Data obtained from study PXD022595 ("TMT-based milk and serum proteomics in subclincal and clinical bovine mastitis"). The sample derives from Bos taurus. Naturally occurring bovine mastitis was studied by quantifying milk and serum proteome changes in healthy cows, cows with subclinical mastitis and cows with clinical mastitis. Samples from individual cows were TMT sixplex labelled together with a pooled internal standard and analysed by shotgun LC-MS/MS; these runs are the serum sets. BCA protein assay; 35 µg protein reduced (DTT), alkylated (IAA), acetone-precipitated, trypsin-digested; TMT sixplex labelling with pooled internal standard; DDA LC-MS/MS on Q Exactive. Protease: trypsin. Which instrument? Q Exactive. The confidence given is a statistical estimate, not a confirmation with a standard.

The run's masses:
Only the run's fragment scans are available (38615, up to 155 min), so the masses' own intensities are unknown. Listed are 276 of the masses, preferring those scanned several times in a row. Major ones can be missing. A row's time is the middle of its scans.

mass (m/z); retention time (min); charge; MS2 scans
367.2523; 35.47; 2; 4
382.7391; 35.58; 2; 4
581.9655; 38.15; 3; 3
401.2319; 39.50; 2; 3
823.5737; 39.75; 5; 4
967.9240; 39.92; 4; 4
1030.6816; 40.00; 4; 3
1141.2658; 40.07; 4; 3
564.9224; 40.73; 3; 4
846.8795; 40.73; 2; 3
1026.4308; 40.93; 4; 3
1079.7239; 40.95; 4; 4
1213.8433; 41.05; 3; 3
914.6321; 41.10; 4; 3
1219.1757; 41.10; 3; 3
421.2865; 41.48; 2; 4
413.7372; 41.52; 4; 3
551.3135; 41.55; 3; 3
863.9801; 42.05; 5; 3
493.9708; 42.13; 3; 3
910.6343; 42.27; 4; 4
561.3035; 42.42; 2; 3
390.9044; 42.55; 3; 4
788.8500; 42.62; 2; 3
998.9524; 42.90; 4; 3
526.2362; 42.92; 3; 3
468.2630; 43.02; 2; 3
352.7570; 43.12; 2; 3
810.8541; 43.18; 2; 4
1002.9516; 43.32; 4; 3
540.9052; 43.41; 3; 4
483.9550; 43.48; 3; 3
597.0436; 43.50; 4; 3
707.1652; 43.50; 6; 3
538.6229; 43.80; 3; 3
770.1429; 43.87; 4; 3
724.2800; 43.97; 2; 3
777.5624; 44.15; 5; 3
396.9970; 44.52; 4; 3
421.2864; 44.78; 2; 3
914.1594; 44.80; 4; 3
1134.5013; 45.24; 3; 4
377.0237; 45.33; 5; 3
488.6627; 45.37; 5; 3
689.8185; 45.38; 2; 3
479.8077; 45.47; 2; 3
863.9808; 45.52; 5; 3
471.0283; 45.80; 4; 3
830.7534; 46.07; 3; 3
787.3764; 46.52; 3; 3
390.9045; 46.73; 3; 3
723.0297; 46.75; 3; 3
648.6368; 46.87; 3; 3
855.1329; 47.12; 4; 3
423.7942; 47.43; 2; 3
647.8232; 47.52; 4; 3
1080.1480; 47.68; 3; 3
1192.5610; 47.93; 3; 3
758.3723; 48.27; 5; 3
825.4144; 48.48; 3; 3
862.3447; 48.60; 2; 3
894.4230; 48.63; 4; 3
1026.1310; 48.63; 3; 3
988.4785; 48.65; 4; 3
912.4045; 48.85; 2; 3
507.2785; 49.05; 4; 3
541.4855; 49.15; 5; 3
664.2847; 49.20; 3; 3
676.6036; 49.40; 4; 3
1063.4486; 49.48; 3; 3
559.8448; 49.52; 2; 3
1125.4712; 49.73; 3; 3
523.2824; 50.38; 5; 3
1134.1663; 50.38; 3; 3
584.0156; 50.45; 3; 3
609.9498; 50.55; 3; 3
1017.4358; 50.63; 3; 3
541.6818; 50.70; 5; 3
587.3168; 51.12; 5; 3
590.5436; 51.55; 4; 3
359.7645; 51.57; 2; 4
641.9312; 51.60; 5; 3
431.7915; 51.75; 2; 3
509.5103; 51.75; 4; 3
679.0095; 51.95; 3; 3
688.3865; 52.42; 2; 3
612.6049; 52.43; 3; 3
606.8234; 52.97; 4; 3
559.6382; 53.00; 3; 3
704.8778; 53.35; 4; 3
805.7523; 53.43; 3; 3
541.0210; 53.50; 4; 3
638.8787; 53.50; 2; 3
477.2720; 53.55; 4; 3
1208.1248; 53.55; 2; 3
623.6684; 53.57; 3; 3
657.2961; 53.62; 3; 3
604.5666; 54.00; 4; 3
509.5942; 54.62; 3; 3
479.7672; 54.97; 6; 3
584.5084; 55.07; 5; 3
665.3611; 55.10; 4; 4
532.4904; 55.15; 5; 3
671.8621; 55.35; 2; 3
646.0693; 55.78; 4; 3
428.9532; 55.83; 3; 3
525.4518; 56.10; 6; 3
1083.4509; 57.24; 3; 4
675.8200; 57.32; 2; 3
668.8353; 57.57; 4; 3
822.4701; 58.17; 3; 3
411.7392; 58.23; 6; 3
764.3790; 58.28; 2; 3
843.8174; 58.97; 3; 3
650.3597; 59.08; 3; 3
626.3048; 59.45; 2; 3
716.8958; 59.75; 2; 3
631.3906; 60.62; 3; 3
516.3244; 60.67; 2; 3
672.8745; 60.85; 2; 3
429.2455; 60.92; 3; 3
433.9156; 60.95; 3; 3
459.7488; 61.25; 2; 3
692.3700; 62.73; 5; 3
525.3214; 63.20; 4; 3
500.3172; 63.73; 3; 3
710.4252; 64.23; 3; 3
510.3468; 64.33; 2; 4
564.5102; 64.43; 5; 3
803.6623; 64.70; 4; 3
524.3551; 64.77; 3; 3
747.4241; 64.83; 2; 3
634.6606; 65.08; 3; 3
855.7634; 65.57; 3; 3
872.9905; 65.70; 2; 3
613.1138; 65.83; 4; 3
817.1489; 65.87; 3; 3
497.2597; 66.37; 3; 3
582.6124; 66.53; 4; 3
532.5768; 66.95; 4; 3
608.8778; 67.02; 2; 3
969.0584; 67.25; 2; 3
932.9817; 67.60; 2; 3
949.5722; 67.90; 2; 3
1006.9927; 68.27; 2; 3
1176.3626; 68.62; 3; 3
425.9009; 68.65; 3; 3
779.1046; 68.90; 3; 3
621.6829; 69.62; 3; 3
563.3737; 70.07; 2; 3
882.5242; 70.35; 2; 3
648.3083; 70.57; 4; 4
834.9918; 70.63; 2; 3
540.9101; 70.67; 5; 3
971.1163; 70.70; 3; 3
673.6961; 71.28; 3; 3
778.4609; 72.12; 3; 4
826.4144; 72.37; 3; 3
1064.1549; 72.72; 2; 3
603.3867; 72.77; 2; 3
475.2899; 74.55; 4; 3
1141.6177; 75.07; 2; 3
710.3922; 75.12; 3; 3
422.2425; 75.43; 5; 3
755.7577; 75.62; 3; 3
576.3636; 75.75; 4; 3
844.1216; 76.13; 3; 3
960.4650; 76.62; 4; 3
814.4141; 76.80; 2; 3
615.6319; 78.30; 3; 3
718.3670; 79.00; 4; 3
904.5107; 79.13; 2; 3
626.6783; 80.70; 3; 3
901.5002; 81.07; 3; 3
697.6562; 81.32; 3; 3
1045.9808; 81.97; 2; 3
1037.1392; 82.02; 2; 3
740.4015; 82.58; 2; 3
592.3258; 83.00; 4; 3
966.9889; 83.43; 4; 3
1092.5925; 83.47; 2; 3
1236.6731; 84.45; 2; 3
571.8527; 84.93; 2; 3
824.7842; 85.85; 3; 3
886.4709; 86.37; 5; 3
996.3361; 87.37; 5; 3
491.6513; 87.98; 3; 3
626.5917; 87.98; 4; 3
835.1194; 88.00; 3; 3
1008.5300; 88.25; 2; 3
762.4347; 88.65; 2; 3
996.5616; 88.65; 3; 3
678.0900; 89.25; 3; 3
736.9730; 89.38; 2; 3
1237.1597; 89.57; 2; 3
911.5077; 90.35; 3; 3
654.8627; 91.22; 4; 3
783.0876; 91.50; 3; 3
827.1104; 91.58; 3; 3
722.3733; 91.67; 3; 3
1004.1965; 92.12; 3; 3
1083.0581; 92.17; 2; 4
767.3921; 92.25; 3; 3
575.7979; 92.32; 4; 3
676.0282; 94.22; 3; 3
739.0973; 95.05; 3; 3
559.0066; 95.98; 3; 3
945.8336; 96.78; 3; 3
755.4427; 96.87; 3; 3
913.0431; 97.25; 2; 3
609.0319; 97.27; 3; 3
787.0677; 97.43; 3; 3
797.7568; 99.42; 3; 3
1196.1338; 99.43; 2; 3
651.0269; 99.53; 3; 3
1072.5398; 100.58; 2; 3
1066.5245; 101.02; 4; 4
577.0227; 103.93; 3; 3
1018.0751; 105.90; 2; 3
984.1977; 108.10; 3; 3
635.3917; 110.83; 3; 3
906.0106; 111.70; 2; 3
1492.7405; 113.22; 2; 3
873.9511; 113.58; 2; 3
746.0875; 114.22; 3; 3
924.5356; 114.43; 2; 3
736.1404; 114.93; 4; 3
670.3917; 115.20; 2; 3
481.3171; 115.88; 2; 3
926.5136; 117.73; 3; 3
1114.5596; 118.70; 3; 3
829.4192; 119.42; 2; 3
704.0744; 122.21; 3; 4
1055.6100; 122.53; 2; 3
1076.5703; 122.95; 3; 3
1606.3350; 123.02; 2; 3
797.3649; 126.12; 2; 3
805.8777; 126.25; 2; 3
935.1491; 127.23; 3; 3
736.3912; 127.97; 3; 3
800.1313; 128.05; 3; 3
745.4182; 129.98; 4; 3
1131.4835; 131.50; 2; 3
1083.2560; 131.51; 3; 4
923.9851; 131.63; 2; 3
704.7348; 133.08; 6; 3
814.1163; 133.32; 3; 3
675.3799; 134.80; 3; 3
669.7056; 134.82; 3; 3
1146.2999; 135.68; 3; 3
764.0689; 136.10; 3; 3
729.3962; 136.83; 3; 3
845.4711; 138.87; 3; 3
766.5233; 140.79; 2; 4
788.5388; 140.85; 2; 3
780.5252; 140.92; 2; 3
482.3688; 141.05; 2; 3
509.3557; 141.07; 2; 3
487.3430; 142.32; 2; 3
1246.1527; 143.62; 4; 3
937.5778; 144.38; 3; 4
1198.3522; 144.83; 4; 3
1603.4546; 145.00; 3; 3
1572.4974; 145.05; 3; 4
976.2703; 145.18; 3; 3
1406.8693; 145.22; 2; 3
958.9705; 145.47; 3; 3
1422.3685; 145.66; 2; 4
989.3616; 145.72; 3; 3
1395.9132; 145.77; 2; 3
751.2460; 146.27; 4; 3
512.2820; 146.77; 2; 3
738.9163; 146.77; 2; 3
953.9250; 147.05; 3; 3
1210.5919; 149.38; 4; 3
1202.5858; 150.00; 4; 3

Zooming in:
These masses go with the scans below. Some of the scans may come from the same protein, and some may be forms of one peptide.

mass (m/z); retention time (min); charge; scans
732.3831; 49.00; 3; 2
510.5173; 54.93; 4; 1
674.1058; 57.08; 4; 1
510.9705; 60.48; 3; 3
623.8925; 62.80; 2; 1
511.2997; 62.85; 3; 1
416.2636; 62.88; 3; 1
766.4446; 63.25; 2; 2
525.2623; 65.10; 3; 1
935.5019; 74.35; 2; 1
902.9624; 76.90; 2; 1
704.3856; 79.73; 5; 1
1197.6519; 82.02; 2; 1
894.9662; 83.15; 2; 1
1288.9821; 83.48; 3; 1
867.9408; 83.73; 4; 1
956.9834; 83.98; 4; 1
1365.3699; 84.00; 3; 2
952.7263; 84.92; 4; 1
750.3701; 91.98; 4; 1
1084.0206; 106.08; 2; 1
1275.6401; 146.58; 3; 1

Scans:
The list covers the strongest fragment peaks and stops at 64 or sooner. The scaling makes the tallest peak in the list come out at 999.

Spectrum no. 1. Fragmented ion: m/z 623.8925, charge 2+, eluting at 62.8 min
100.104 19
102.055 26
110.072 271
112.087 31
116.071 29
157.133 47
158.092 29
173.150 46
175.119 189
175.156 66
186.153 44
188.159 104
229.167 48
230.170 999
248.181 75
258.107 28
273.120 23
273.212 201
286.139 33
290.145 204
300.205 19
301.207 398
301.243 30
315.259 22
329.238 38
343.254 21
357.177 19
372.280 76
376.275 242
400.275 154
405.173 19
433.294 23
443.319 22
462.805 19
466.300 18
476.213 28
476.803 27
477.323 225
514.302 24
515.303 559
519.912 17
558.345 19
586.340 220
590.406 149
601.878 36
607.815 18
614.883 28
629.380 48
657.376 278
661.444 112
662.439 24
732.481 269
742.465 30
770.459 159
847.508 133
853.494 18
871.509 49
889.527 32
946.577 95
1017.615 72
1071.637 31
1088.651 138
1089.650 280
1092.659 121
Assigned peaks: 230.170 is cleaved tag, 258.107 is int. DAA, 273.212 is a1, 286.139 is int. VDA, 301.207 is b1, 357.177 is int. VDAA, 372.280 is a2, 376.275 is y1, 400.275 is b2, 477.323 is y2, 515.303 is b3, 558.345 is a4, 586.340 is b4, 590.406 is y3, 614.883 is precursor-H2O++, 629.380 is a5, 657.376 is b5, 661.444 is y4, 732.481 is y5, 742.465 is a6, 770.459 is b6, 847.508 is y6, 853.494 is b7-H2O, 871.509 is b7, 946.577 is y7
Leading candidate: [TMT6plex]-AVDAALTK[TMT6plex]
How sure: confident

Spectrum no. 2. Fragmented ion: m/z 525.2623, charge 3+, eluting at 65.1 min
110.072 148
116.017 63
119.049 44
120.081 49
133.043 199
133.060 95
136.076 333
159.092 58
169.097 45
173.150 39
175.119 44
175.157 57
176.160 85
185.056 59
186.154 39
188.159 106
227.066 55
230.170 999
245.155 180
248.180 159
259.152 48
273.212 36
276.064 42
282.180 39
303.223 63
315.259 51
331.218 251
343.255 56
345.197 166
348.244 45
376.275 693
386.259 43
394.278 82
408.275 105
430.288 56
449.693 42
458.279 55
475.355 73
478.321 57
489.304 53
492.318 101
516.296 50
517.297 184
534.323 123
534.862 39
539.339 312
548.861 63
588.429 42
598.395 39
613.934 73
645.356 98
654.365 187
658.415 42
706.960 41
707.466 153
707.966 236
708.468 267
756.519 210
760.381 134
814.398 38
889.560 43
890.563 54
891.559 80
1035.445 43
Assigned peaks: 133.043 is imm C(cam), 136.076 is imm Y, 159.092 is imm W, 230.170 is cleaved tag, 303.223 is a1, 331.218 is b1, 376.275 is y1, 489.304 is a2, 517.297 is b2, 539.339 is y2, 645.356 is b3, 654.365 is y3, 760.381 is b4, 814.398 is y4, 1035.445 is b6
Leading candidate: [TMT6plex]-TWQDC[Carbamidomethyl]DYK[TMT6plex]
How sure: confident

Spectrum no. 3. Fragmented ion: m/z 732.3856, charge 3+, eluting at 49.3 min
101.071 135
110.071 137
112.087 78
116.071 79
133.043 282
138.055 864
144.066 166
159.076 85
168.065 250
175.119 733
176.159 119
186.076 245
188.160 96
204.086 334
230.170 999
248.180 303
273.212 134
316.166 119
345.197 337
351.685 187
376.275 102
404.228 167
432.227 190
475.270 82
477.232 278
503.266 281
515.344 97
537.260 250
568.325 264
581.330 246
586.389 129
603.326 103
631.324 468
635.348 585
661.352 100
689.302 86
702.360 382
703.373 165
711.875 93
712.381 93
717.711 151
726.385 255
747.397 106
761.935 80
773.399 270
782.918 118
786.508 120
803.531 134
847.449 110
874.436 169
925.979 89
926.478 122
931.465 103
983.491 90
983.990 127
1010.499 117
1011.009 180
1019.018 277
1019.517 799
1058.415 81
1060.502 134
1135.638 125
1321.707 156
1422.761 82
Assigned peaks: 101.071 is imm Q, 112.087 is imm R-NH3, 133.043 is imm C(cam), 175.119 is y1, 230.170 is cleaved tag, 345.197 is b1, 404.228 is a2, 432.227 is b2, 475.270 is a3, 503.266 is b3, 515.344 is y2-NH3, 568.325 is y8++, 586.389 is y3-NH3, 603.326 is a4, 631.324 is b4, 661.352 is y10++, 702.360 is b5, 703.373 is y11-NH3++, 711.875 is y11++, 712.381 is y11++ iso1, 726.385 is precursor-H2O+++, 747.397 is y12++, 773.399 is b6, 782.918 is y13++, 786.508 is y5-NH3, 803.531 is y5, 874.436 is b7, 925.979 is y16++, 926.478 is y16++ iso1, 931.465 is b8, 1011.009 is b16++, 1060.502 is b9, 1135.638 is y8, 1321.707 is y10, 1422.761 is y11
Leading candidate: [TMT6plex]-DSAQAATGEC[Carbamidomethyl]TATVAK[TMT6plex]R
How sure: confident

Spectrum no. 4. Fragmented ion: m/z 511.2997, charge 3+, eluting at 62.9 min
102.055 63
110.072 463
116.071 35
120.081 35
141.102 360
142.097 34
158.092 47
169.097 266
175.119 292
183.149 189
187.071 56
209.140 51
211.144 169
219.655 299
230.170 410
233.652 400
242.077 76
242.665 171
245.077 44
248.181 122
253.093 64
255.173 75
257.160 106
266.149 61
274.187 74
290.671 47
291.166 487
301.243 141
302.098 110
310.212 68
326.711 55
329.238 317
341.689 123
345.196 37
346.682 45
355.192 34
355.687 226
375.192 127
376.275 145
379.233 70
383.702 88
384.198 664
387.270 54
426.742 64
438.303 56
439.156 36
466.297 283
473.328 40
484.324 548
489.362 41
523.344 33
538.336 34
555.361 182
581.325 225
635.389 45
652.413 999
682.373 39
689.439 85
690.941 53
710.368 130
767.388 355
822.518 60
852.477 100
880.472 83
Assigned peaks: 102.055 is imm E, 110.072 is imm H, 141.102 is int. PA-CO, 158.092 is y1-NH3, 169.097 is int. PA, 175.119 is y1, 183.149 is int. LP-CO, 187.071 is int. EG, 211.144 is int. LP, 230.170 is cleaved tag, 233.652 is b2++, 242.665 is y4++, 245.077 is int. N[Deamidated]E, 253.093 is int. HN[Deamidated], 257.160 is y2-NH3, 266.149 is int. PAP, 274.187 is y2, 291.166 is b3++, 301.243 is a1, 302.098 is int. N[Deamidated]EG, 310.212 is int. PIV, 326.711 is y6++, 329.238 is b1, 346.682 is b4-H2O++, 355.687 is b4++, 375.192 is b5-H2O++, 379.233 is int. LPAP, 384.198 is b5++, 387.270 is y3, 438.303 is a2, 439.156 is int. HN[Deamidated]EG, 466.297 is b2, 484.324 is y4, 538.336 is y5-NH3, 555.361 is y5, 581.325 is b3, 635.389 is y6-NH3, 652.413 is y6, 682.373 is a4, 710.368 is b4, 767.388 is b5, 822.518 is y8, 852.477 is a6, 880.472 is b6
Leading candidate: [TMT6plex]-VHN[Deamidated]EGLPAPIVR
How sure: confident

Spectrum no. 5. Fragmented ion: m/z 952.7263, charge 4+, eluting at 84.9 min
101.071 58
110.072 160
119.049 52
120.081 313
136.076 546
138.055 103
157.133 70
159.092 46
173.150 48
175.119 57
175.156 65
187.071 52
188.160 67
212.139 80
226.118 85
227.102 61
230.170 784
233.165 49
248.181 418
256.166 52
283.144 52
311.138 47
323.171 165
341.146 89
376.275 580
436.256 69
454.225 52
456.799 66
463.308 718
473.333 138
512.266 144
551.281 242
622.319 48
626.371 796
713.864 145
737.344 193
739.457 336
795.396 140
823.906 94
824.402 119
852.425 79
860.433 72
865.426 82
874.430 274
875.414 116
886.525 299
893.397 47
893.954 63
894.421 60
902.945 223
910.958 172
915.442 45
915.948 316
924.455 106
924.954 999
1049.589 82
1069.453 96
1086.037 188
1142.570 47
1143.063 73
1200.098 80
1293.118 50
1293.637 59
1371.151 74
Assigned peaks: 101.071 is imm Q, 120.081 is imm F, 136.076 is imm Y, 187.071 is int. DA, 226.118 is int. QP, 227.102 is int. PE, 230.170 is cleaved tag, 283.144 is int. YF-CO, 311.138 is int. YF, 323.171 is int. PPQ, 376.275 is y1, 436.256 is int. PPQL, 463.308 is y2, 512.266 is b3, 551.281 is int. PPQLD, 622.319 is int. PPQLDA, 626.371 is y3, 713.864 is b9++, 739.457 is y4, 795.396 is b10++, 823.906 is b11++, 824.402 is b11++ iso1, 865.426 is b12-H2O++, 874.430 is b12++, 886.525 is y5, 915.948 is b13-H2O++, 924.954 is b13++, 1049.589 is y6, 1086.037 is b16++, 1142.570 is b17++, 1143.063 is b17++ iso1, 1200.098 is b18++, 1293.118 is b20++, 1371.151 is b22-H2O++
Leading candidate: [TMT6plex]-N[Ammonia-loss]GQPESEDK[TMT6plex]YGTTPPQLDADSSYFLYSK[TMT6plex]
How sure: possible
Not ruled out: [TMT6plex]-NGQ[Ammonia-loss]PESEDK[TMT6plex]YGTTPPQLDADSSYFLYSK[TMT6plex], unlikely
These differ only in where the modification sits.

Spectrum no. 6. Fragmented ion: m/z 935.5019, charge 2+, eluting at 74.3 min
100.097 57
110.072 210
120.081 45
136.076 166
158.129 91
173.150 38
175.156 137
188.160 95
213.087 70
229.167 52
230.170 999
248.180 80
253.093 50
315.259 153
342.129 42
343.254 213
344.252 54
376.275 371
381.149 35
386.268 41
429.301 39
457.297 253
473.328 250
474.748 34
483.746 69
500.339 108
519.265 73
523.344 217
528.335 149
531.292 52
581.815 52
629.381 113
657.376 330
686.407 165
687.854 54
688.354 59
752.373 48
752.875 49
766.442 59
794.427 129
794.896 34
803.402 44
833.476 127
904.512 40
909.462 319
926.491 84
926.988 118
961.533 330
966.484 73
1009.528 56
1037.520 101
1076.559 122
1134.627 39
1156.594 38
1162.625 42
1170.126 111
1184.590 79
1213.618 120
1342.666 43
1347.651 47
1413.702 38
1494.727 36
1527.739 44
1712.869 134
Assigned peaks: 110.072 is imm H, 120.081 is imm F, 136.076 is imm Y, 230.170 is cleaved tag, 253.093 is int. HD, 315.259 is a1, 343.254 is b1, 376.275 is y1, 381.149 is int. HDGA, 429.301 is a2, 457.297 is b2, 483.746 is b7++, 500.339 is a3, 519.265 is b8++, 523.344 is y2, 528.335 is b3, 629.381 is a4, 657.376 is b4, 686.407 is y3, 833.476 is y4, 904.512 is y5, 909.462 is b6, 926.491 is precursor-H2O++, 926.988 is precursor-NH3++, 961.533 is y6, 966.484 is b7, 1009.528 is a8, 1037.520 is b8, 1076.559 is y7, 1156.594 is a9, 1184.590 is b9, 1213.618 is y8, 1342.666 is y9, 1347.651 is b10, 1413.702 is y10, 1494.727 is b11, 1527.739 is y11
Leading candidate: [TMT6plex]-LNAEHDGAFYFK[TMT6plex]
How sure: confident

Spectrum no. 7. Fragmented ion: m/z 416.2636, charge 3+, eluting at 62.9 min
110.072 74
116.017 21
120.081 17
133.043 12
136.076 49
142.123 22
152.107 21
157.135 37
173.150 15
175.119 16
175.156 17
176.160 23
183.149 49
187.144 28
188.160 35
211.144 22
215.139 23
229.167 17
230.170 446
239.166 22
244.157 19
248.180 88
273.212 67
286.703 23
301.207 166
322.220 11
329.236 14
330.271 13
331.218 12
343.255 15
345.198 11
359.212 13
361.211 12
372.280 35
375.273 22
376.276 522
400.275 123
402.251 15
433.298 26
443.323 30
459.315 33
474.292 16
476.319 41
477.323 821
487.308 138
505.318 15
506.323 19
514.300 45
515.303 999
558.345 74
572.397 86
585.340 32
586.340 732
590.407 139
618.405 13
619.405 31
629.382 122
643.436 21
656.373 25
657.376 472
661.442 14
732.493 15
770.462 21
The same neutral mass as scan 1, in a different charge state and at about the same time. The peaks in common include scan 1's b3, b4, b5, b6, y1, y2, y3 and y4.
Assigned peaks: 187.144 is int. LT-CO, 215.139 is int. LT, 230.170 is cleaved tag, 239.166 is y2++, 273.212 is a1, 286.703 is y3-H2O++, 301.207 is b1, 322.220 is y4-H2O++, 372.280 is a2, 376.276 is y1, 400.275 is b2, 459.315 is y2-H2O, 477.323 is y2, 487.308 is a3, 515.303 is b3, 558.345 is a4, 572.397 is y3-H2O, 586.340 is b4, 590.407 is y3, 629.382 is a5, 643.436 is y4-H2O, 657.376 is b5, 661.442 is y4, 770.462 is b6
Leading candidate: [TMT6plex]-AVDAALTK[TMT6plex]
How sure: confident

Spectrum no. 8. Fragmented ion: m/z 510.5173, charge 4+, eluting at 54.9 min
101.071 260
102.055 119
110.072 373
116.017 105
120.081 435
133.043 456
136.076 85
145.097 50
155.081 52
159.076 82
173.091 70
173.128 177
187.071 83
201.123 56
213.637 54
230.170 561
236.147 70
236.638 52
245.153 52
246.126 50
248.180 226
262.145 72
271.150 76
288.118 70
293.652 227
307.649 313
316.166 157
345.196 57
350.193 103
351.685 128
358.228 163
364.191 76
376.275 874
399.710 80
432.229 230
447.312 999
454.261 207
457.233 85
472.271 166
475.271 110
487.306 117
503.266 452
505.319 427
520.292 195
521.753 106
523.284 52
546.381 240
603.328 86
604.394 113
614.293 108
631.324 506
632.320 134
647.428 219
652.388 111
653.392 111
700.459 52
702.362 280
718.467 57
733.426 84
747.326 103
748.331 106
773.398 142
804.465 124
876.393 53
Relative to scan 3, this peptide measures about 156.09 Da lighter. Recurring here: scan 3's b1, b2, b3, b4, b5 and b6. Moved by the same mass: scan 3's y5 to 647.428 (y4 here).
Assigned peaks: 101.071 is imm Q, 102.055 is imm E, 133.043 is imm C(cam), 230.170 is cleaved tag, 288.118 is int. TGE, 345.196 is b1, 376.275 is y1, 432.229 is b2, 447.312 is y2, 475.271 is a3, 503.266 is b3, 546.381 is y3, 603.328 is a4, 614.293 is b4-NH3, 631.324 is b4, 647.428 is y4, 700.459 is y5-H2O, 702.362 is b5, 718.467 is y5, 773.398 is b6
Leading candidate: [TMT6plex]-DSAQAATGEC[Carbamidomethyl]TATVAK[TMT6plex]
How sure: confident

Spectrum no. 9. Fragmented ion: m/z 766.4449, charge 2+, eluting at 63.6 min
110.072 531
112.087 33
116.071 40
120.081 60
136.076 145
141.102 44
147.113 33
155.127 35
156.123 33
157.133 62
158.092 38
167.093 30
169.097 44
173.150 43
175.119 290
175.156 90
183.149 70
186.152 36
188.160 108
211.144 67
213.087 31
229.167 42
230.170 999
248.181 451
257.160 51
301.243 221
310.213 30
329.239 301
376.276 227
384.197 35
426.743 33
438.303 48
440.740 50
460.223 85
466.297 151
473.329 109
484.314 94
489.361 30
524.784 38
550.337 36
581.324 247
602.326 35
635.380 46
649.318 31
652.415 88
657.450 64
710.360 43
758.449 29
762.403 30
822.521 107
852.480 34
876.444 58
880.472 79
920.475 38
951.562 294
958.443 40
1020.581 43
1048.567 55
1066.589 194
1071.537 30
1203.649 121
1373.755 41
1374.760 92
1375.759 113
The same neutral mass as scan 4, at another charge. Recurring here: scan 4's b1, b2, b3, b4, b6, y1, y6 and y8.
Assigned peaks: 110.072 is imm H, 112.087 is imm R-NH3, 141.102 is int. PA-CO, 158.092 is y1-NH3, 169.097 is int. PA, 175.119 is y1, 183.149 is int. LP-CO, 211.144 is int. LP, 230.170 is cleaved tag, 257.160 is y2-NH3, 301.243 is a1, 310.213 is int. PIV, 329.239 is b1, 438.303 is a2, 440.740 is b6++, 466.297 is b2, 524.784 is b8++, 581.324 is b3, 602.326 is y11++, 652.415 is y6, 710.360 is b4, 822.521 is y8, 852.480 is a6, 880.472 is b6, 951.562 is y9, 1048.567 is b8, 1066.589 is y10, 1203.649 is y11
Leading candidate: [TMT6plex]-VHN[Deamidated]EGLPAPIVR
How sure: confident

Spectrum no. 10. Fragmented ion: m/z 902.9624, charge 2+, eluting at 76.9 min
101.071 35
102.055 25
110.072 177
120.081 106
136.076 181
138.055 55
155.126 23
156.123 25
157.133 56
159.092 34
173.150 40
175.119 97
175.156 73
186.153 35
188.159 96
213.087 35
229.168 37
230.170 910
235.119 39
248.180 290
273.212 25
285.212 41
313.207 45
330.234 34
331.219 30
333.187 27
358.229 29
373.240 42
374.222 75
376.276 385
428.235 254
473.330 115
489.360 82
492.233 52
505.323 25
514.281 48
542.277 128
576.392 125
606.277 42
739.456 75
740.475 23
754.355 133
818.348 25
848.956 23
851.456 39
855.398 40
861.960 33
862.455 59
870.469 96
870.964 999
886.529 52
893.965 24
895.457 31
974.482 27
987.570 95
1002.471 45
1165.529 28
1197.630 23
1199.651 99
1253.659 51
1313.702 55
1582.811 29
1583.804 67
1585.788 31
Assigned peaks: 120.081 is imm F, 136.076 is imm Y, 230.170 is cleaved tag, 376.276 is y1, 428.235 is b2-CH4SO, 489.360 is y2, 492.233 is b2, 542.277 is b3-CH4SO, 576.392 is y3, 606.277 is b3, 739.456 is y4, 754.355 is b5-CH4SO, 818.348 is b5, 870.964 is precursor-CH4SO++, 886.529 is y5, 893.965 is precursor-H2O++, 987.570 is y6, 1002.471 is b7-CH4SO, 1199.651 is y8, 1313.702 is y9
Leading candidate: [TMT6plex]-M[Oxidation]DNPDTFYSLK[TMT6plex]
How sure: confident

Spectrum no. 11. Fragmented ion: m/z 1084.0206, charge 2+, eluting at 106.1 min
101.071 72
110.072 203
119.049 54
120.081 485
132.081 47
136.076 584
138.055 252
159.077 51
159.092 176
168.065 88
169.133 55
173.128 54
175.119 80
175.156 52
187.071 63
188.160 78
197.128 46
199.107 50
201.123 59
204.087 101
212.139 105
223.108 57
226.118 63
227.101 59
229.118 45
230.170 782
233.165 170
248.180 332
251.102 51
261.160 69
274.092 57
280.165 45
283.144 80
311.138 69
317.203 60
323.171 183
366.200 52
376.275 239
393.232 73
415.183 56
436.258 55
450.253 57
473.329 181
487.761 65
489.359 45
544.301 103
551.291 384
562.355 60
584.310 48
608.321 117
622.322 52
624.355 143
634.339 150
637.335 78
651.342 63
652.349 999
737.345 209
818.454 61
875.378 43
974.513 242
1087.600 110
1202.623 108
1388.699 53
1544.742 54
Assigned peaks: 101.071 is imm Q, 120.081 is imm F, 136.076 is imm Y, 230.170 is cleaved tag, 323.171 is int. PPQ, 393.232 is b1, 415.183 is int. LDAD, 436.258 is int. PPQL, 450.253 is b2, 622.322 is int. PPQLDA, 624.355 is a4, 634.339 is b4-H2O, 652.349 is b4, 974.513 is b7, 1087.600 is b8, 1202.623 is b9, 1388.699 is b11, 1544.742 is b13-H2O
Leading candidate: [TMT6plex]-YGTTPPQLDADSSYFLY
How sure: probable

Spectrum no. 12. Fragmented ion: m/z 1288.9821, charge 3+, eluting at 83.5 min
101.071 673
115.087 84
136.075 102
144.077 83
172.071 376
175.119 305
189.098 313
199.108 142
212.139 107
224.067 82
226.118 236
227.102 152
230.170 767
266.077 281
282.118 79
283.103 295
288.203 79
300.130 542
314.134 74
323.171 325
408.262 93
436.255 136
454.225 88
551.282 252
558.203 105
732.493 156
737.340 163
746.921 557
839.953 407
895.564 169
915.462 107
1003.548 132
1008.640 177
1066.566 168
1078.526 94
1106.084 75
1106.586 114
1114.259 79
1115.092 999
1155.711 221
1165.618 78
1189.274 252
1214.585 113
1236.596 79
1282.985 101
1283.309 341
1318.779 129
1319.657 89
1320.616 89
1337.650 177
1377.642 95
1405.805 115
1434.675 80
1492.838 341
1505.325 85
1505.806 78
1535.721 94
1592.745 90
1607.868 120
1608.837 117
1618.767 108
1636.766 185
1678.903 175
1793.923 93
Assigned peaks: 101.071 is imm Q, 136.075 is imm Y, 144.077 is a2, 172.071 is b2, 175.119 is y1, 199.108 is int. TP, 226.118 is int. QP, 227.102 is int. PE, 230.170 is cleaved tag, 282.118 is b3-H2O, 283.103 is b3-NH3, 288.203 is y2, 300.130 is b3, 314.134 is int. PES, 323.171 is int. PPQ, 436.255 is int. PPQL, 551.282 is int. PPQLD, 558.203 is int. PESED, 732.493 is y4, 746.921 is y10++, 839.953 is y12++, 895.564 is y5, 915.462 is int. PESEDK[TMT6plex], 1008.640 is y6, 1066.566 is y16++, 1106.084 is y17-H2O++, 1106.586 is y17-NH3++, 1115.092 is y17++, 1155.711 is y7, 1165.618 is y18++, 1189.274 is y27+++, 1214.585 is b9, 1282.985 is precursor-H2O+++, 1283.309 is precursor-NH3+++, 1318.779 is y8, 1377.642 is b10, 1405.805 is y9, 1434.675 is b11, 1492.838 is y10, 1535.721 is b12, 1607.868 is y11, 1618.767 is b13-H2O, 1636.766 is b13, 1678.903 is y12, 1793.923 is y13
Leading candidate: NGQPESEDK[TMT6plex]YGTTPPQLDADSSYFLYSK[TMT6plex]LR
How sure: confident

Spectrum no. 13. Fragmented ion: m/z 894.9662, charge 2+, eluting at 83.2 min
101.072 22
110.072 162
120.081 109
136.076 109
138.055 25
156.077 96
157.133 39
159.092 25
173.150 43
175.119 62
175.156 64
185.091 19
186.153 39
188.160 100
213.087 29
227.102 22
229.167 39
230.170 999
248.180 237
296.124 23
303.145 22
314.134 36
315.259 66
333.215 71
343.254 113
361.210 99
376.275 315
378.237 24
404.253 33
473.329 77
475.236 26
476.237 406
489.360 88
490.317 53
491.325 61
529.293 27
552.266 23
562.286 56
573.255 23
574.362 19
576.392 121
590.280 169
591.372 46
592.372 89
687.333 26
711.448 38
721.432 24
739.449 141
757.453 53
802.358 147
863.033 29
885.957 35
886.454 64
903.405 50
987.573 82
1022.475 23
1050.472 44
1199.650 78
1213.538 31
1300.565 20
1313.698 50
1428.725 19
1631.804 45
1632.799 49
Compared with scan 10, the neutral mass is about 15.99 Da lighter. Recurring here: that scan's y1, y2, y3, y4, y6, y8 and y9. Shifted by that mass: scan 10's b2 to 476.237, b3 to 590.280, b5 to 802.358.
Assigned peaks: 120.081 is imm F, 136.076 is imm Y, 185.091 is int. PD-CO, 213.087 is int. PD, 230.170 is cleaved tag, 296.124 is int. PDT-H2O, 314.134 is int. PDT, 333.215 is a1, 361.210 is b1, 376.275 is y1, 476.237 is b2, 489.360 is y2, 562.286 is a3, 573.255 is b3-NH3, 576.392 is y3, 590.280 is b3, 687.333 is b4, 739.449 is y4, 802.358 is b5, 885.957 is precursor-H2O++, 886.454 is precursor-NH3++, 903.405 is b6, 987.573 is y6, 1022.475 is a7, 1050.472 is b7, 1199.650 is y8, 1213.538 is b8, 1300.565 is b9, 1313.698 is y9, 1428.725 is y10
Leading candidate: [TMT6plex]-MDNPDTFYSLK[TMT6plex]
How sure: confident

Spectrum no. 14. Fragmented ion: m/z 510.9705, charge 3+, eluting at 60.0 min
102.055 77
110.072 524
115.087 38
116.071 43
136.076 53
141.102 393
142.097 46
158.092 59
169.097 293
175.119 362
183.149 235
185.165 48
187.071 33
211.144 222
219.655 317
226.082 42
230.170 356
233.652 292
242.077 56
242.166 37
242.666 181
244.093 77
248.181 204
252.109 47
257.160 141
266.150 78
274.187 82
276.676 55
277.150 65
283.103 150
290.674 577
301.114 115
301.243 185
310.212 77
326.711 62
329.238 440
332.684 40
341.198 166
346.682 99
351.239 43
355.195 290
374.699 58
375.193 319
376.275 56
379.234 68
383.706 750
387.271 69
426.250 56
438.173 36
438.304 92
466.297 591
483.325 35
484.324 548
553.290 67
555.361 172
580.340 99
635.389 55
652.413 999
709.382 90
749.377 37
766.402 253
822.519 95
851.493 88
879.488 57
Compared with scan 9, this peptide measures about 0.99 Da lighter. Recurring here: scan 9's b1, b2, y1, y6 and y8. Shifted by that mass: that scan's b3 to 580.340, b4 to 709.382, b6 to 879.488.
Assigned peaks: 102.055 is imm E, 110.072 is imm H, 141.102 is int. PA-CO, 158.092 is y1-NH3, 169.097 is int. PA, 175.119 is y1, 183.149 is int. LP-CO, 187.071 is int. EG, 211.144 is int. LP, 226.082 is int. NE-H2O, 230.170 is cleaved tag, 233.652 is b2++, 242.666 is y4++, 244.093 is int. NE, 252.109 is int. HN, 257.160 is y2-NH3, 266.150 is int. PAP, 274.187 is y2, 283.103 is int. NEG-H2O, 290.674 is b3++, 301.114 is int. NEG, 301.243 is a1, 310.212 is int. PIV, 326.711 is y6++, 329.238 is b1, 346.682 is b4-NH3++, 355.195 is b4++, 374.699 is b5-H2O++, 375.193 is b5-NH3++, 379.234 is int. LPAP, 383.706 is b5++, 387.271 is y3, 438.173 is int. HNEG, 438.304 is a2, 466.297 is b2, 484.324 is y4, 555.361 is y5, 580.340 is b3, 635.389 is y6-NH3, 652.413 is y6, 709.382 is b4, 749.377 is b5-NH3, 766.402 is b5, 822.519 is y8, 851.493 is a6, 879.488 is b6
Leading candidate: [TMT6plex]-VHNEGLPAPIVR
How sure: confident

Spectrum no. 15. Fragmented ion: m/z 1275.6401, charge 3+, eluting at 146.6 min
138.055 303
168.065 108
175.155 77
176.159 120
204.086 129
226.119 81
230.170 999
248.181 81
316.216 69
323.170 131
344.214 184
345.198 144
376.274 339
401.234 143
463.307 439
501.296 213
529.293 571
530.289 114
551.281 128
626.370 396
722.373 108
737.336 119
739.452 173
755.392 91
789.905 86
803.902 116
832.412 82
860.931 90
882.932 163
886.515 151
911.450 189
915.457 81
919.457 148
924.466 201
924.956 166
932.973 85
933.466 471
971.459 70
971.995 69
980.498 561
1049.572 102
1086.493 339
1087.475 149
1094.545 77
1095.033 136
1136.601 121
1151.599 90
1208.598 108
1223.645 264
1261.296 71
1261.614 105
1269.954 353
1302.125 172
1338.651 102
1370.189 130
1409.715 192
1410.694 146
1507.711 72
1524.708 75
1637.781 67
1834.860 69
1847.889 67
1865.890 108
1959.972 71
Assigned peaks: 226.119 is int. QP, 230.170 is cleaved tag, 316.216 is a1, 323.170 is int. PPQ, 344.214 is b1, 376.274 is y1, 401.234 is b2, 463.307 is y2, 501.296 is a3, 529.293 is b3, 551.281 is int. PPQLD, 626.370 is y3, 722.373 is b9++, 739.452 is y4, 755.392 is b5, 803.902 is b10++, 832.412 is b11++, 882.932 is b12++, 886.515 is y5, 915.457 is int. PESEDK[TMT6plex], 924.466 is b13-H2O++, 924.956 is b13-NH3++, 933.466 is b13++, 971.459 is b7, 971.995 is y15-NH3++, 980.498 is y15++, 1049.572 is y6, 1086.493 is b8, 1094.545 is b16++, 1136.601 is y7, 1208.598 is b18++, 1223.645 is y8, 1269.954 is precursor-NH3+++, 1409.715 is y10, 1507.711 is y11-NH3, 1847.889 is b13-H2O, 1959.972 is y15
Leading candidate: [TMT6plex]-NGQPESEDK[TMT6plex]YGTTPPQLDADSSYFLYSK[TMT6plex]
How sure: confident

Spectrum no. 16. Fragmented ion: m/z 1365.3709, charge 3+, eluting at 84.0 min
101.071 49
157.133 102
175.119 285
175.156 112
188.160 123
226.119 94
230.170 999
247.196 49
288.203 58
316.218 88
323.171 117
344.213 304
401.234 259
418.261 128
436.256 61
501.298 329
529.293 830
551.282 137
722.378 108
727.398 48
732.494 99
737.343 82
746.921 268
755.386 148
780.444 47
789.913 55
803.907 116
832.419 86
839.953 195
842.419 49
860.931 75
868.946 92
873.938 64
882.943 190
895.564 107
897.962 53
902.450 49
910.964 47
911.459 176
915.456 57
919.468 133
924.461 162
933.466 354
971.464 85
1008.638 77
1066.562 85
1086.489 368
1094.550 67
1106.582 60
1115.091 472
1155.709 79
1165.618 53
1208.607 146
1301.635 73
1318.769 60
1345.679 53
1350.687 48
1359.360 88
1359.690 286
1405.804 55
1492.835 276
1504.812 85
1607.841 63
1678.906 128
Compared with scan 12, this peptide measures about 229.17 Da heavier. The peaks in common include that scan's y9, y10, y10++, y12, y12++, y16++, y17++ and y18++. Shifted by that mass: that scan's b2 to 401.234, b3 to 529.293.
Assigned peaks: 101.071 is imm Q, 175.119 is y1, 226.119 is int. QP, 230.170 is cleaved tag, 288.203 is y2, 316.218 is a1, 323.171 is int. PPQ, 344.213 is b1, 401.234 is b2, 436.256 is int. PPQL, 501.298 is a3, 529.293 is b3, 551.282 is int. PPQLD, 722.378 is b9++, 727.398 is a5, 732.494 is y4, 746.921 is y10++, 755.386 is b5, 803.907 is b10++, 832.419 is b11++, 839.953 is y12++, 842.419 is b6, 873.938 is b12-H2O++, 882.943 is b12++, 895.564 is y5, 915.456 is int. PESEDK[TMT6plex], 924.461 is b13-H2O++, 933.466 is b13++, 971.464 is b7, 1008.638 is y6, 1066.562 is y16++, 1086.489 is b8, 1094.550 is b16++, 1106.582 is y17-NH3++, 1115.091 is y17++, 1155.709 is y7, 1165.618 is y18++, 1208.607 is b18++, 1301.635 is b20++, 1318.769 is y8, 1359.360 is precursor-H2O+++, 1359.690 is precursor-NH3+++, 1405.804 is y9, 1492.835 is y10, 1504.812 is y22++, 1678.906 is y12
Leading candidate: [TMT6plex]-NGQPESEDK[TMT6plex]YGTTPPQLDADSSYFLYSK[TMT6plex]LR
How sure: confident

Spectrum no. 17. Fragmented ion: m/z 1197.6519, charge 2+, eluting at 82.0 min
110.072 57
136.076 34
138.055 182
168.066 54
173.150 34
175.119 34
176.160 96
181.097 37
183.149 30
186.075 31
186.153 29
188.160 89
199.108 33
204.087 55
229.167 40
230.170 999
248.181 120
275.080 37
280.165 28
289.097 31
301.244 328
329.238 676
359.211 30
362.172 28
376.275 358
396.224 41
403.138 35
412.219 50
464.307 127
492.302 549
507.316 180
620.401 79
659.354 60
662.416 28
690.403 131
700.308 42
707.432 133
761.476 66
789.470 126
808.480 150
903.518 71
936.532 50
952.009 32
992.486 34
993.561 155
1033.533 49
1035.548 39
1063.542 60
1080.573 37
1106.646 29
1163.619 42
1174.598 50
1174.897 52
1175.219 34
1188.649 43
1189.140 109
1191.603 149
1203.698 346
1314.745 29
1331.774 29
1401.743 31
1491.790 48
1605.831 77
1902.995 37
Assigned peaks: 136.076 is imm Y, 181.097 is int. PT-H2O, 199.108 is int. PT, 230.170 is cleaved tag, 275.080 is int. NC[Carbamidomethyl], 289.097 is int. C[Carbamidomethyl]Q, 301.244 is a1, 329.238 is b1, 362.172 is int. YPT, 376.275 is y1, 396.224 is int. QPLG, 403.138 is int. NC[Carbamidomethyl]Q, 412.219 is int. PTVN, 464.307 is a2, 492.302 is b2, 507.316 is y2, 620.401 is y3, 690.403 is b4, 700.308 is int. PTVNC[Carbamidomethyl]Q, 707.432 is y4, 761.476 is a5, 789.470 is b5, 808.480 is y5, 903.518 is b6, 936.532 is y6, 952.009 is y15++, 993.561 is y7, 1033.533 is y16++, 1035.548 is a7, 1063.542 is b7, 1106.646 is y8, 1188.649 is precursor-H2O++, 1189.140 is precursor-NH3++, 1191.603 is b8, 1203.698 is y9, 1401.743 is b10, 1491.790 is y11, 1605.831 is y12, 1902.995 is y15
Leading candidate: [TMT6plex]-VYPTVNC[Carbamidomethyl]QPLGQTSLMK[TMT6plex]
How sure: confident

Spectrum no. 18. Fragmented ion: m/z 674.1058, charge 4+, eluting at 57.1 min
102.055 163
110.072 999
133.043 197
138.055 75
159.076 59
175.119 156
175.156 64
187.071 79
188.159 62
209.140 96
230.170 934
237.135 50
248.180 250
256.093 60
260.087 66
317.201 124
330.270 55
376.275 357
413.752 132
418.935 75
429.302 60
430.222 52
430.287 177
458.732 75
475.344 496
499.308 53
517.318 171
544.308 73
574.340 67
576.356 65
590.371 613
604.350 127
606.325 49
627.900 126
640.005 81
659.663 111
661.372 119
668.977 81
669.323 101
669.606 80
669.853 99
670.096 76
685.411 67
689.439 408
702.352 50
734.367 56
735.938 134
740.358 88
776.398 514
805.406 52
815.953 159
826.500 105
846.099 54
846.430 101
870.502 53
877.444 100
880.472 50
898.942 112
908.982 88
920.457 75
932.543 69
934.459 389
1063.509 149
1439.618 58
Assigned peaks: 102.055 is imm E, 110.072 is imm H, 133.043 is imm C(cam), 159.076 is int. TG, 187.071 is int. GE, 209.140 is int. HV-CO, 230.170 is cleaved tag, 237.135 is int. HV, 260.087 is int. SGD, 317.201 is b1, 376.275 is y1, 413.752 is y5++, 418.935 is y7+++, 429.302 is int. K[TMT6plex]A, 430.287 is b2, 475.344 is y2, 499.308 is b3-H2O, 517.318 is b3, 544.308 is y10+++, 574.340 is int. TDK[TMT6plex], 576.356 is a4, 590.371 is y3, 604.350 is b4, 606.325 is y12+++, 627.900 is y7++, 640.005 is y13+++, 661.372 is b5, 669.606 is precursor-H2O++++, 669.853 is precursor-NH3++++, 685.411 is y8++, 689.439 is y4, 734.367 is int. C[Carbamidomethyl]TDK[TMT6plex], 735.938 is y9++, 740.358 is b17+++, 776.398 is b6, 815.953 is y10++, 826.500 is y5, 877.444 is b7, 880.472 is y11++, 898.942 is b13++, 908.982 is y12++, 934.459 is b8, 1063.509 is b9, 1439.618 is b12
Leading candidate: [TMT6plex]-SLSSGDTGEC[Carbamidomethyl]TDK[TMT6plex]AHVDVK[TMT6plex]
How sure: confident

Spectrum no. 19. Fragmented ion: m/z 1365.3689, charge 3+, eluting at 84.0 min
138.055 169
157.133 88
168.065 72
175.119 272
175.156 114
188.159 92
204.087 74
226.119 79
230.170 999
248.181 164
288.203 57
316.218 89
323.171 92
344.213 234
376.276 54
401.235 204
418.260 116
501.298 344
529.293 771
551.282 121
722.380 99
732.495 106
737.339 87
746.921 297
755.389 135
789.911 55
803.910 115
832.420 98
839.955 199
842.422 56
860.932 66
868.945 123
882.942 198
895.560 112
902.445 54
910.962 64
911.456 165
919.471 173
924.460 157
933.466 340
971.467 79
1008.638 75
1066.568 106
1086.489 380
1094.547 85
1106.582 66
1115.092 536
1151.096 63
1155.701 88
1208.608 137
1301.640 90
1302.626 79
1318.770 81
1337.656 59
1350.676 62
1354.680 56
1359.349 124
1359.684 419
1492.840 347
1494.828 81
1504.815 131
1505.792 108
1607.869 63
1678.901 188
Same precursor as scan 16 and at about the same time. The peaks in common include that scan's y8, y10, y10++, y12, y12++, y16++, y17++ and y22++.
Assigned peaks: 175.119 is y1, 226.119 is int. QP, 230.170 is cleaved tag, 288.203 is y2, 316.218 is a1, 323.171 is int. PPQ, 344.213 is b1, 401.235 is b2, 501.298 is a3, 529.293 is b3, 551.282 is int. PPQLD, 722.380 is b9++, 732.495 is y4, 746.921 is y10++, 755.389 is b5, 803.910 is b10++, 832.420 is b11++, 839.955 is y12++, 842.422 is b6, 882.942 is b12++, 895.560 is y5, 924.460 is b13-H2O++, 933.466 is b13++, 971.467 is b7, 1008.638 is y6, 1066.568 is y16++, 1086.489 is b8, 1094.547 is b16++, 1106.582 is y17-NH3++, 1115.092 is y17++, 1151.096 is b17++, 1155.701 is y7, 1208.608 is b18++, 1301.640 is b20++, 1318.770 is y8, 1359.684 is precursor-NH3+++, 1492.840 is y10, 1504.815 is y22++, 1607.869 is y11, 1678.901 is y12
Leading candidate: [TMT6plex]-NGQPESEDK[TMT6plex]YGTTPPQLDADSSYFLYSK[TMT6plex]LR
How sure: confident

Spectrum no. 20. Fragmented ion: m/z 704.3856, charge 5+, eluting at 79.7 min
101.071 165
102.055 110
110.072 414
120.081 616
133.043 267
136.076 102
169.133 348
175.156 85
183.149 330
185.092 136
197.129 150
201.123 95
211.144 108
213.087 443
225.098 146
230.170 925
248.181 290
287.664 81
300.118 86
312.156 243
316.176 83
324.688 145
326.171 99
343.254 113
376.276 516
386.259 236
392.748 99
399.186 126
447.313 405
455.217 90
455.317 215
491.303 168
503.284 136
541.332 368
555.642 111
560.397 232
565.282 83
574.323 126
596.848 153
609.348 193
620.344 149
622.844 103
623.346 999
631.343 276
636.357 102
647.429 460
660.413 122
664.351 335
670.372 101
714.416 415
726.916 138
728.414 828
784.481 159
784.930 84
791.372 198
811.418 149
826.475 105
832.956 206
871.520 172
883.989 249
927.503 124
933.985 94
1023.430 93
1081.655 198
Assigned peaks: 102.055 is imm E, 110.072 is imm H, 133.043 is imm C(cam), 169.133 is int. PV-CO, 183.149 is int. PI-CO, 185.092 is int. SP, 197.129 is int. PV, 201.123 is int. LS, 211.144 is int. PI, 213.087 is int. PD, 225.098 is int. SH, 230.170 is cleaved tag, 300.118 is int. DSP, 312.156 is int. PVD, 326.171 is int. PDL, 343.254 is b1, 376.276 is y1, 392.748 is y5++, 399.186 is int. PVDS, 447.313 is y2, 455.317 is int. PK[TMT6plex], 503.284 is b2, 541.332 is y8++, 555.642 is y13+++, 560.397 is y3, 574.323 is b3, 596.848 is y9-H2O++, 623.346 is b7++, 631.343 is b4, 647.429 is y4, 670.372 is y10++, 726.916 is y11++, 728.414 is b9++, 784.481 is y5, 791.372 is b5, 826.475 is b11++, 832.956 is y13++, 871.520 is y6, 883.989 is b12++, 927.503 is b13++, 933.985 is y15++, 1081.655 is y8
Leading candidate: [TMT6plex]-LC[Carbamidomethyl]AGC[Carbamidomethyl]PK[TMT6plex]PIPVDSPDLEEPLSHSIAK[TMT6plex]
How sure: confident

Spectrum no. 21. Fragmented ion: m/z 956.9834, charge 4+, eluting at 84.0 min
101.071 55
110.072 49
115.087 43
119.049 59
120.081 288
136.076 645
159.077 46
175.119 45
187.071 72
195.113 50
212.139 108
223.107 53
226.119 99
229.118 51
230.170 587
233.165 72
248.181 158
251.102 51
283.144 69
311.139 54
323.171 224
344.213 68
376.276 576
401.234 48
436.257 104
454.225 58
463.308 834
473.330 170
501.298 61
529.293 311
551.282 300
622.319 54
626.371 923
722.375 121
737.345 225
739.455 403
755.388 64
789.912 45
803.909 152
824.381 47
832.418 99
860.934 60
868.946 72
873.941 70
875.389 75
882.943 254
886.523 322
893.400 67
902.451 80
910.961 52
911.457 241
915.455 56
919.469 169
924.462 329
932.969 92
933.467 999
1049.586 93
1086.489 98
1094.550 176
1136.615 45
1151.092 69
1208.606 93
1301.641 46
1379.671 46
The same neutral mass as scan 15, at another charge, but 63 min earlier. Shared peaks include that scan's b18++, y1, y2, y3, y4, y5, y6 and y7.
Assigned peaks: 101.071 is imm Q, 120.081 is imm F, 136.076 is imm Y, 159.077 is int. GT, 187.071 is int. DA, 195.113 is int. PP, 223.107 is int. SY-CO, 226.119 is int. QP, 229.118 is int. LD, 230.170 is cleaved tag, 251.102 is int. SY, 283.144 is int. YF-CO, 311.139 is int. YF, 323.171 is int. PPQ, 344.213 is b1, 376.276 is y1, 401.234 is b2, 436.257 is int. PPQL, 463.308 is y2, 501.298 is a3, 529.293 is b3, 551.282 is int. PPQLD, 622.319 is int. PPQLDA, 626.371 is y3, 722.375 is b9++, 739.455 is y4, 755.388 is b5, 803.909 is b10++, 832.418 is b11++, 873.941 is b12-H2O++, 882.943 is b12++, 886.523 is y5, 915.455 is int. PESEDK[TMT6plex], 924.462 is b13-H2O++, 933.467 is b13++, 1049.586 is y6, 1086.489 is b8, 1094.550 is b16++, 1136.615 is y7, 1151.092 is b17++, 1208.606 is b18++, 1301.641 is b20++, 1379.671 is b22-H2O++
Leading candidate: [TMT6plex]-NGQPESEDK[TMT6plex]YGTTPPQLDADSSYFLYSK[TMT6plex]
How sure: confident

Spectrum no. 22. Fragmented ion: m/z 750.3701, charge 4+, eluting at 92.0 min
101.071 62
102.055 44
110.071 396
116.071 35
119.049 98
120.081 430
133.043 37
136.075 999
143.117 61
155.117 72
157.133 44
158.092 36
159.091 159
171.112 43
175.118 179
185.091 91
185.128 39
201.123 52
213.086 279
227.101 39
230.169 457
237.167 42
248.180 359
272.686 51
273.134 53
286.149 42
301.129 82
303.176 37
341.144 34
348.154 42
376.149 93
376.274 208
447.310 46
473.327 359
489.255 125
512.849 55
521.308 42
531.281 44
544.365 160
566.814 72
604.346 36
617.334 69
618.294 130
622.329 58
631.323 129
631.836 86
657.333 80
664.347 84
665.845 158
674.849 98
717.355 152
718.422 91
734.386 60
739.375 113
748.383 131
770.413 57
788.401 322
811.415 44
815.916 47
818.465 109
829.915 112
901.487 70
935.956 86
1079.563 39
Assigned peaks: 101.071 is imm Q, 102.055 is imm E, 120.081 is imm F, 133.043 is imm C(cam), 136.075 is imm Y, 158.092 is y1-NH3, 159.091 is imm W, 175.118 is y1, 230.169 is cleaved tag, 286.149 is y2-NH3, 303.176 is y2, 348.154 is int. M[Oxidation]VT, 376.149 is int. YPD, 489.255 is y3, 604.346 is b4, 618.294 is y4, 788.401 is y6, 901.487 is y7
Leading candidate: [TMT6plex]-STVSLTC[Carbamidomethyl]M[Oxidation]VTSFYPDYIAVEWQR
How sure: probable

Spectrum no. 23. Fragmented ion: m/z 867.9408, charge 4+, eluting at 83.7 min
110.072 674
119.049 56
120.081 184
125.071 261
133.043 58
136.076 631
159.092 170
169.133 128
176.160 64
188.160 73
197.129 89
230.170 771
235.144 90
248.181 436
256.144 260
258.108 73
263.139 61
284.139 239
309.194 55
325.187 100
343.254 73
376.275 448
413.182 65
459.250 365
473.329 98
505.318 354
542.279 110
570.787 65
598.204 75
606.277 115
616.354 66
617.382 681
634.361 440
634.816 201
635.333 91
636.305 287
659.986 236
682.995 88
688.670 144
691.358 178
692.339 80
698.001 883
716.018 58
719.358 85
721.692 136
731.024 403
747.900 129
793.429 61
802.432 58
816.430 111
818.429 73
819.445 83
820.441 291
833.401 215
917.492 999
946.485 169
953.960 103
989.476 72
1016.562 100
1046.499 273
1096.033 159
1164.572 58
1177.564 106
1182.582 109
Assigned peaks: 110.072 is imm H, 133.043 is imm C(cam), 136.076 is imm Y, 159.092 is imm W, 169.133 is int. VP-CO, 197.129 is int. VP, 230.170 is cleaved tag, 235.144 is int. VY-CO, 256.144 is int. PW-CO, 263.139 is int. VY, 284.139 is int. PW, 376.275 is y1, 413.182 is int. PWE, 459.250 is y5++, 505.318 is y2, 542.279 is b7++, 570.787 is b8++, 606.277 is b3, 616.354 is y3-H2O, 634.361 is y3, 634.816 is b9++, 636.305 is b14+++, 659.986 is b15+++, 691.358 is b10++, 698.001 is b16+++, 719.358 is b4, 731.024 is b17+++, 747.900 is b11++, 802.432 is y4-H2O, 816.430 is b12++, 820.441 is y4, 833.401 is b5, 917.492 is y5, 946.485 is b6, 953.960 is b14++, 989.476 is b15++, 1016.562 is y6, 1046.499 is b16++, 1096.033 is b17++, 1177.564 is b18++
Leading candidate: [TMT6plex]-SC[Carbamidomethyl]EINIHGQILHC[Carbamidomethyl]DANVYVVPWEEK[TMT6plex]
How sure: confident

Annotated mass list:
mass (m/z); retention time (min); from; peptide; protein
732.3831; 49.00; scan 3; [TMT6plex]-DSAQAATGEC[Carbamidomethyl]TATVAK[TMT6plex]R; KNG1
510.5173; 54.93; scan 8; [TMT6plex]-DSAQAATGEC[Carbamidomethyl]TATVAK[TMT6plex]; KNG1
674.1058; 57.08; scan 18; [TMT6plex]-SLSSGDTGEC[Carbamidomethyl]TDK[TMT6plex]AHVDVK[TMT6plex]; KNG1 (or a close relative)
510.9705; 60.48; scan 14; [TMT6plex]-VHNEGLPAPIVR; Ig-like domain-containing protein (A0A3Q1M3L6)
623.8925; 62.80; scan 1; [TMT6plex]-AVDAALTK[TMT6plex]; KNG1 (or a close relative)
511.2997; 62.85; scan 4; [TMT6plex]-VHN[Deamidated]EGLPAPIVR; Ig-like domain-containing protein (A0A3Q1M3L6)
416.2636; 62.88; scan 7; [TMT6plex]-AVDAALTK[TMT6plex]; KNG1 (or a close relative)
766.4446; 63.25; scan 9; [TMT6plex]-VHN[Deamidated]EGLPAPIVR; Ig-like domain-containing protein (A0A3Q1M3L6)
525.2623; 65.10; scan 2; [TMT6plex]-TWQDC[Carbamidomethyl]DYK[TMT6plex]; KNG1 (or a close relative)
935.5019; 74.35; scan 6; [TMT6plex]-LNAEHDGAFYFK[TMT6plex]; KNG1
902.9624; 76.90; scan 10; [TMT6plex]-M[Oxidation]DNPDTFYSLK[TMT6plex]; KNG1 (or a close relative)
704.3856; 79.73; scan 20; [TMT6plex]-LC[Carbamidomethyl]AGC[Carbamidomethyl]PK[TMT6plex]PIPVDSPDLEEPLSHSIAK[TMT6plex]; KNG1
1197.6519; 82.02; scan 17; [TMT6plex]-VYPTVNC[Carbamidomethyl]QPLGQTSLMK[TMT6plex]; KNG1 (or a close relative)
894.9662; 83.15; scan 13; [TMT6plex]-MDNPDTFYSLK[TMT6plex]; KNG1 (or a close relative)
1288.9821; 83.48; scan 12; NGQPESEDK[TMT6plex]YGTTPPQLDADSSYFLYSK[TMT6plex]LR; Ig-like domain-containing protein (A0A3Q1M3L6)
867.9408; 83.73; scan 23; [TMT6plex]-SC[Carbamidomethyl]EINIHGQILHC[Carbamidomethyl]DANVYVVPWEEK[TMT6plex]; KNG1 (or a close relative)
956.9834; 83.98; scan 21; [TMT6plex]-NGQPESEDK[TMT6plex]YGTTPPQLDADSSYFLYSK[TMT6plex]; Ig-like domain-containing protein (A0A3Q1M3L6)
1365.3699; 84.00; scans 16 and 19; [TMT6plex]-NGQPESEDK[TMT6plex]YGTTPPQLDADSSYFLYSK[TMT6plex]LR; Ig-like domain-containing protein (A0A3Q1M3L6)
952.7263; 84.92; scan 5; [TMT6plex]-N[Ammonia-loss]GQPESEDK[TMT6plex]YGTTPPQLDADSSYFLYSK[TMT6plex] (uncertain); Ig-like domain-containing protein (A0A3Q1M3L6), if the peptide is right
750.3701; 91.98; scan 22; [TMT6plex]-STVSLTC[Carbamidomethyl]M[Oxidation]VTSFYPDYIAVEWQR; Ig-like domain-containing protein (A0A3Q1M3L6)
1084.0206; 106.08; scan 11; [TMT6plex]-YGTTPPQLDADSSYFLY; Ig-like domain-containing protein (A0A3Q1M3L6)
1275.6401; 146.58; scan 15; [TMT6plex]-NGQPESEDK[TMT6plex]YGTTPPQLDADSSYFLYSK[TMT6plex]; Ig-like domain-containing protein (A0A3Q1M3L6)

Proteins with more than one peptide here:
- Scans 1, 2, 3, 6, 7, 8, 10, 13, 17, 18, 20 and 23: 10 peptides of Kininogen-1 (KNG1, P01044). These scans cover residues 35-42, 64-74, 89-113, 219-237, 262-299 and 338-379 of its 621 residues. 6 of the peptides could also come from a close relative.
- Scans 4, 9, 11, 12, 14, 15, 16, 19, 21 and 22: 5 peptides of Ig-like domain-containing protein (A0A3Q1M3L6). These scans cover residues 229-240 and 267-319 of its 425 residues. Scan 5 may belong here too.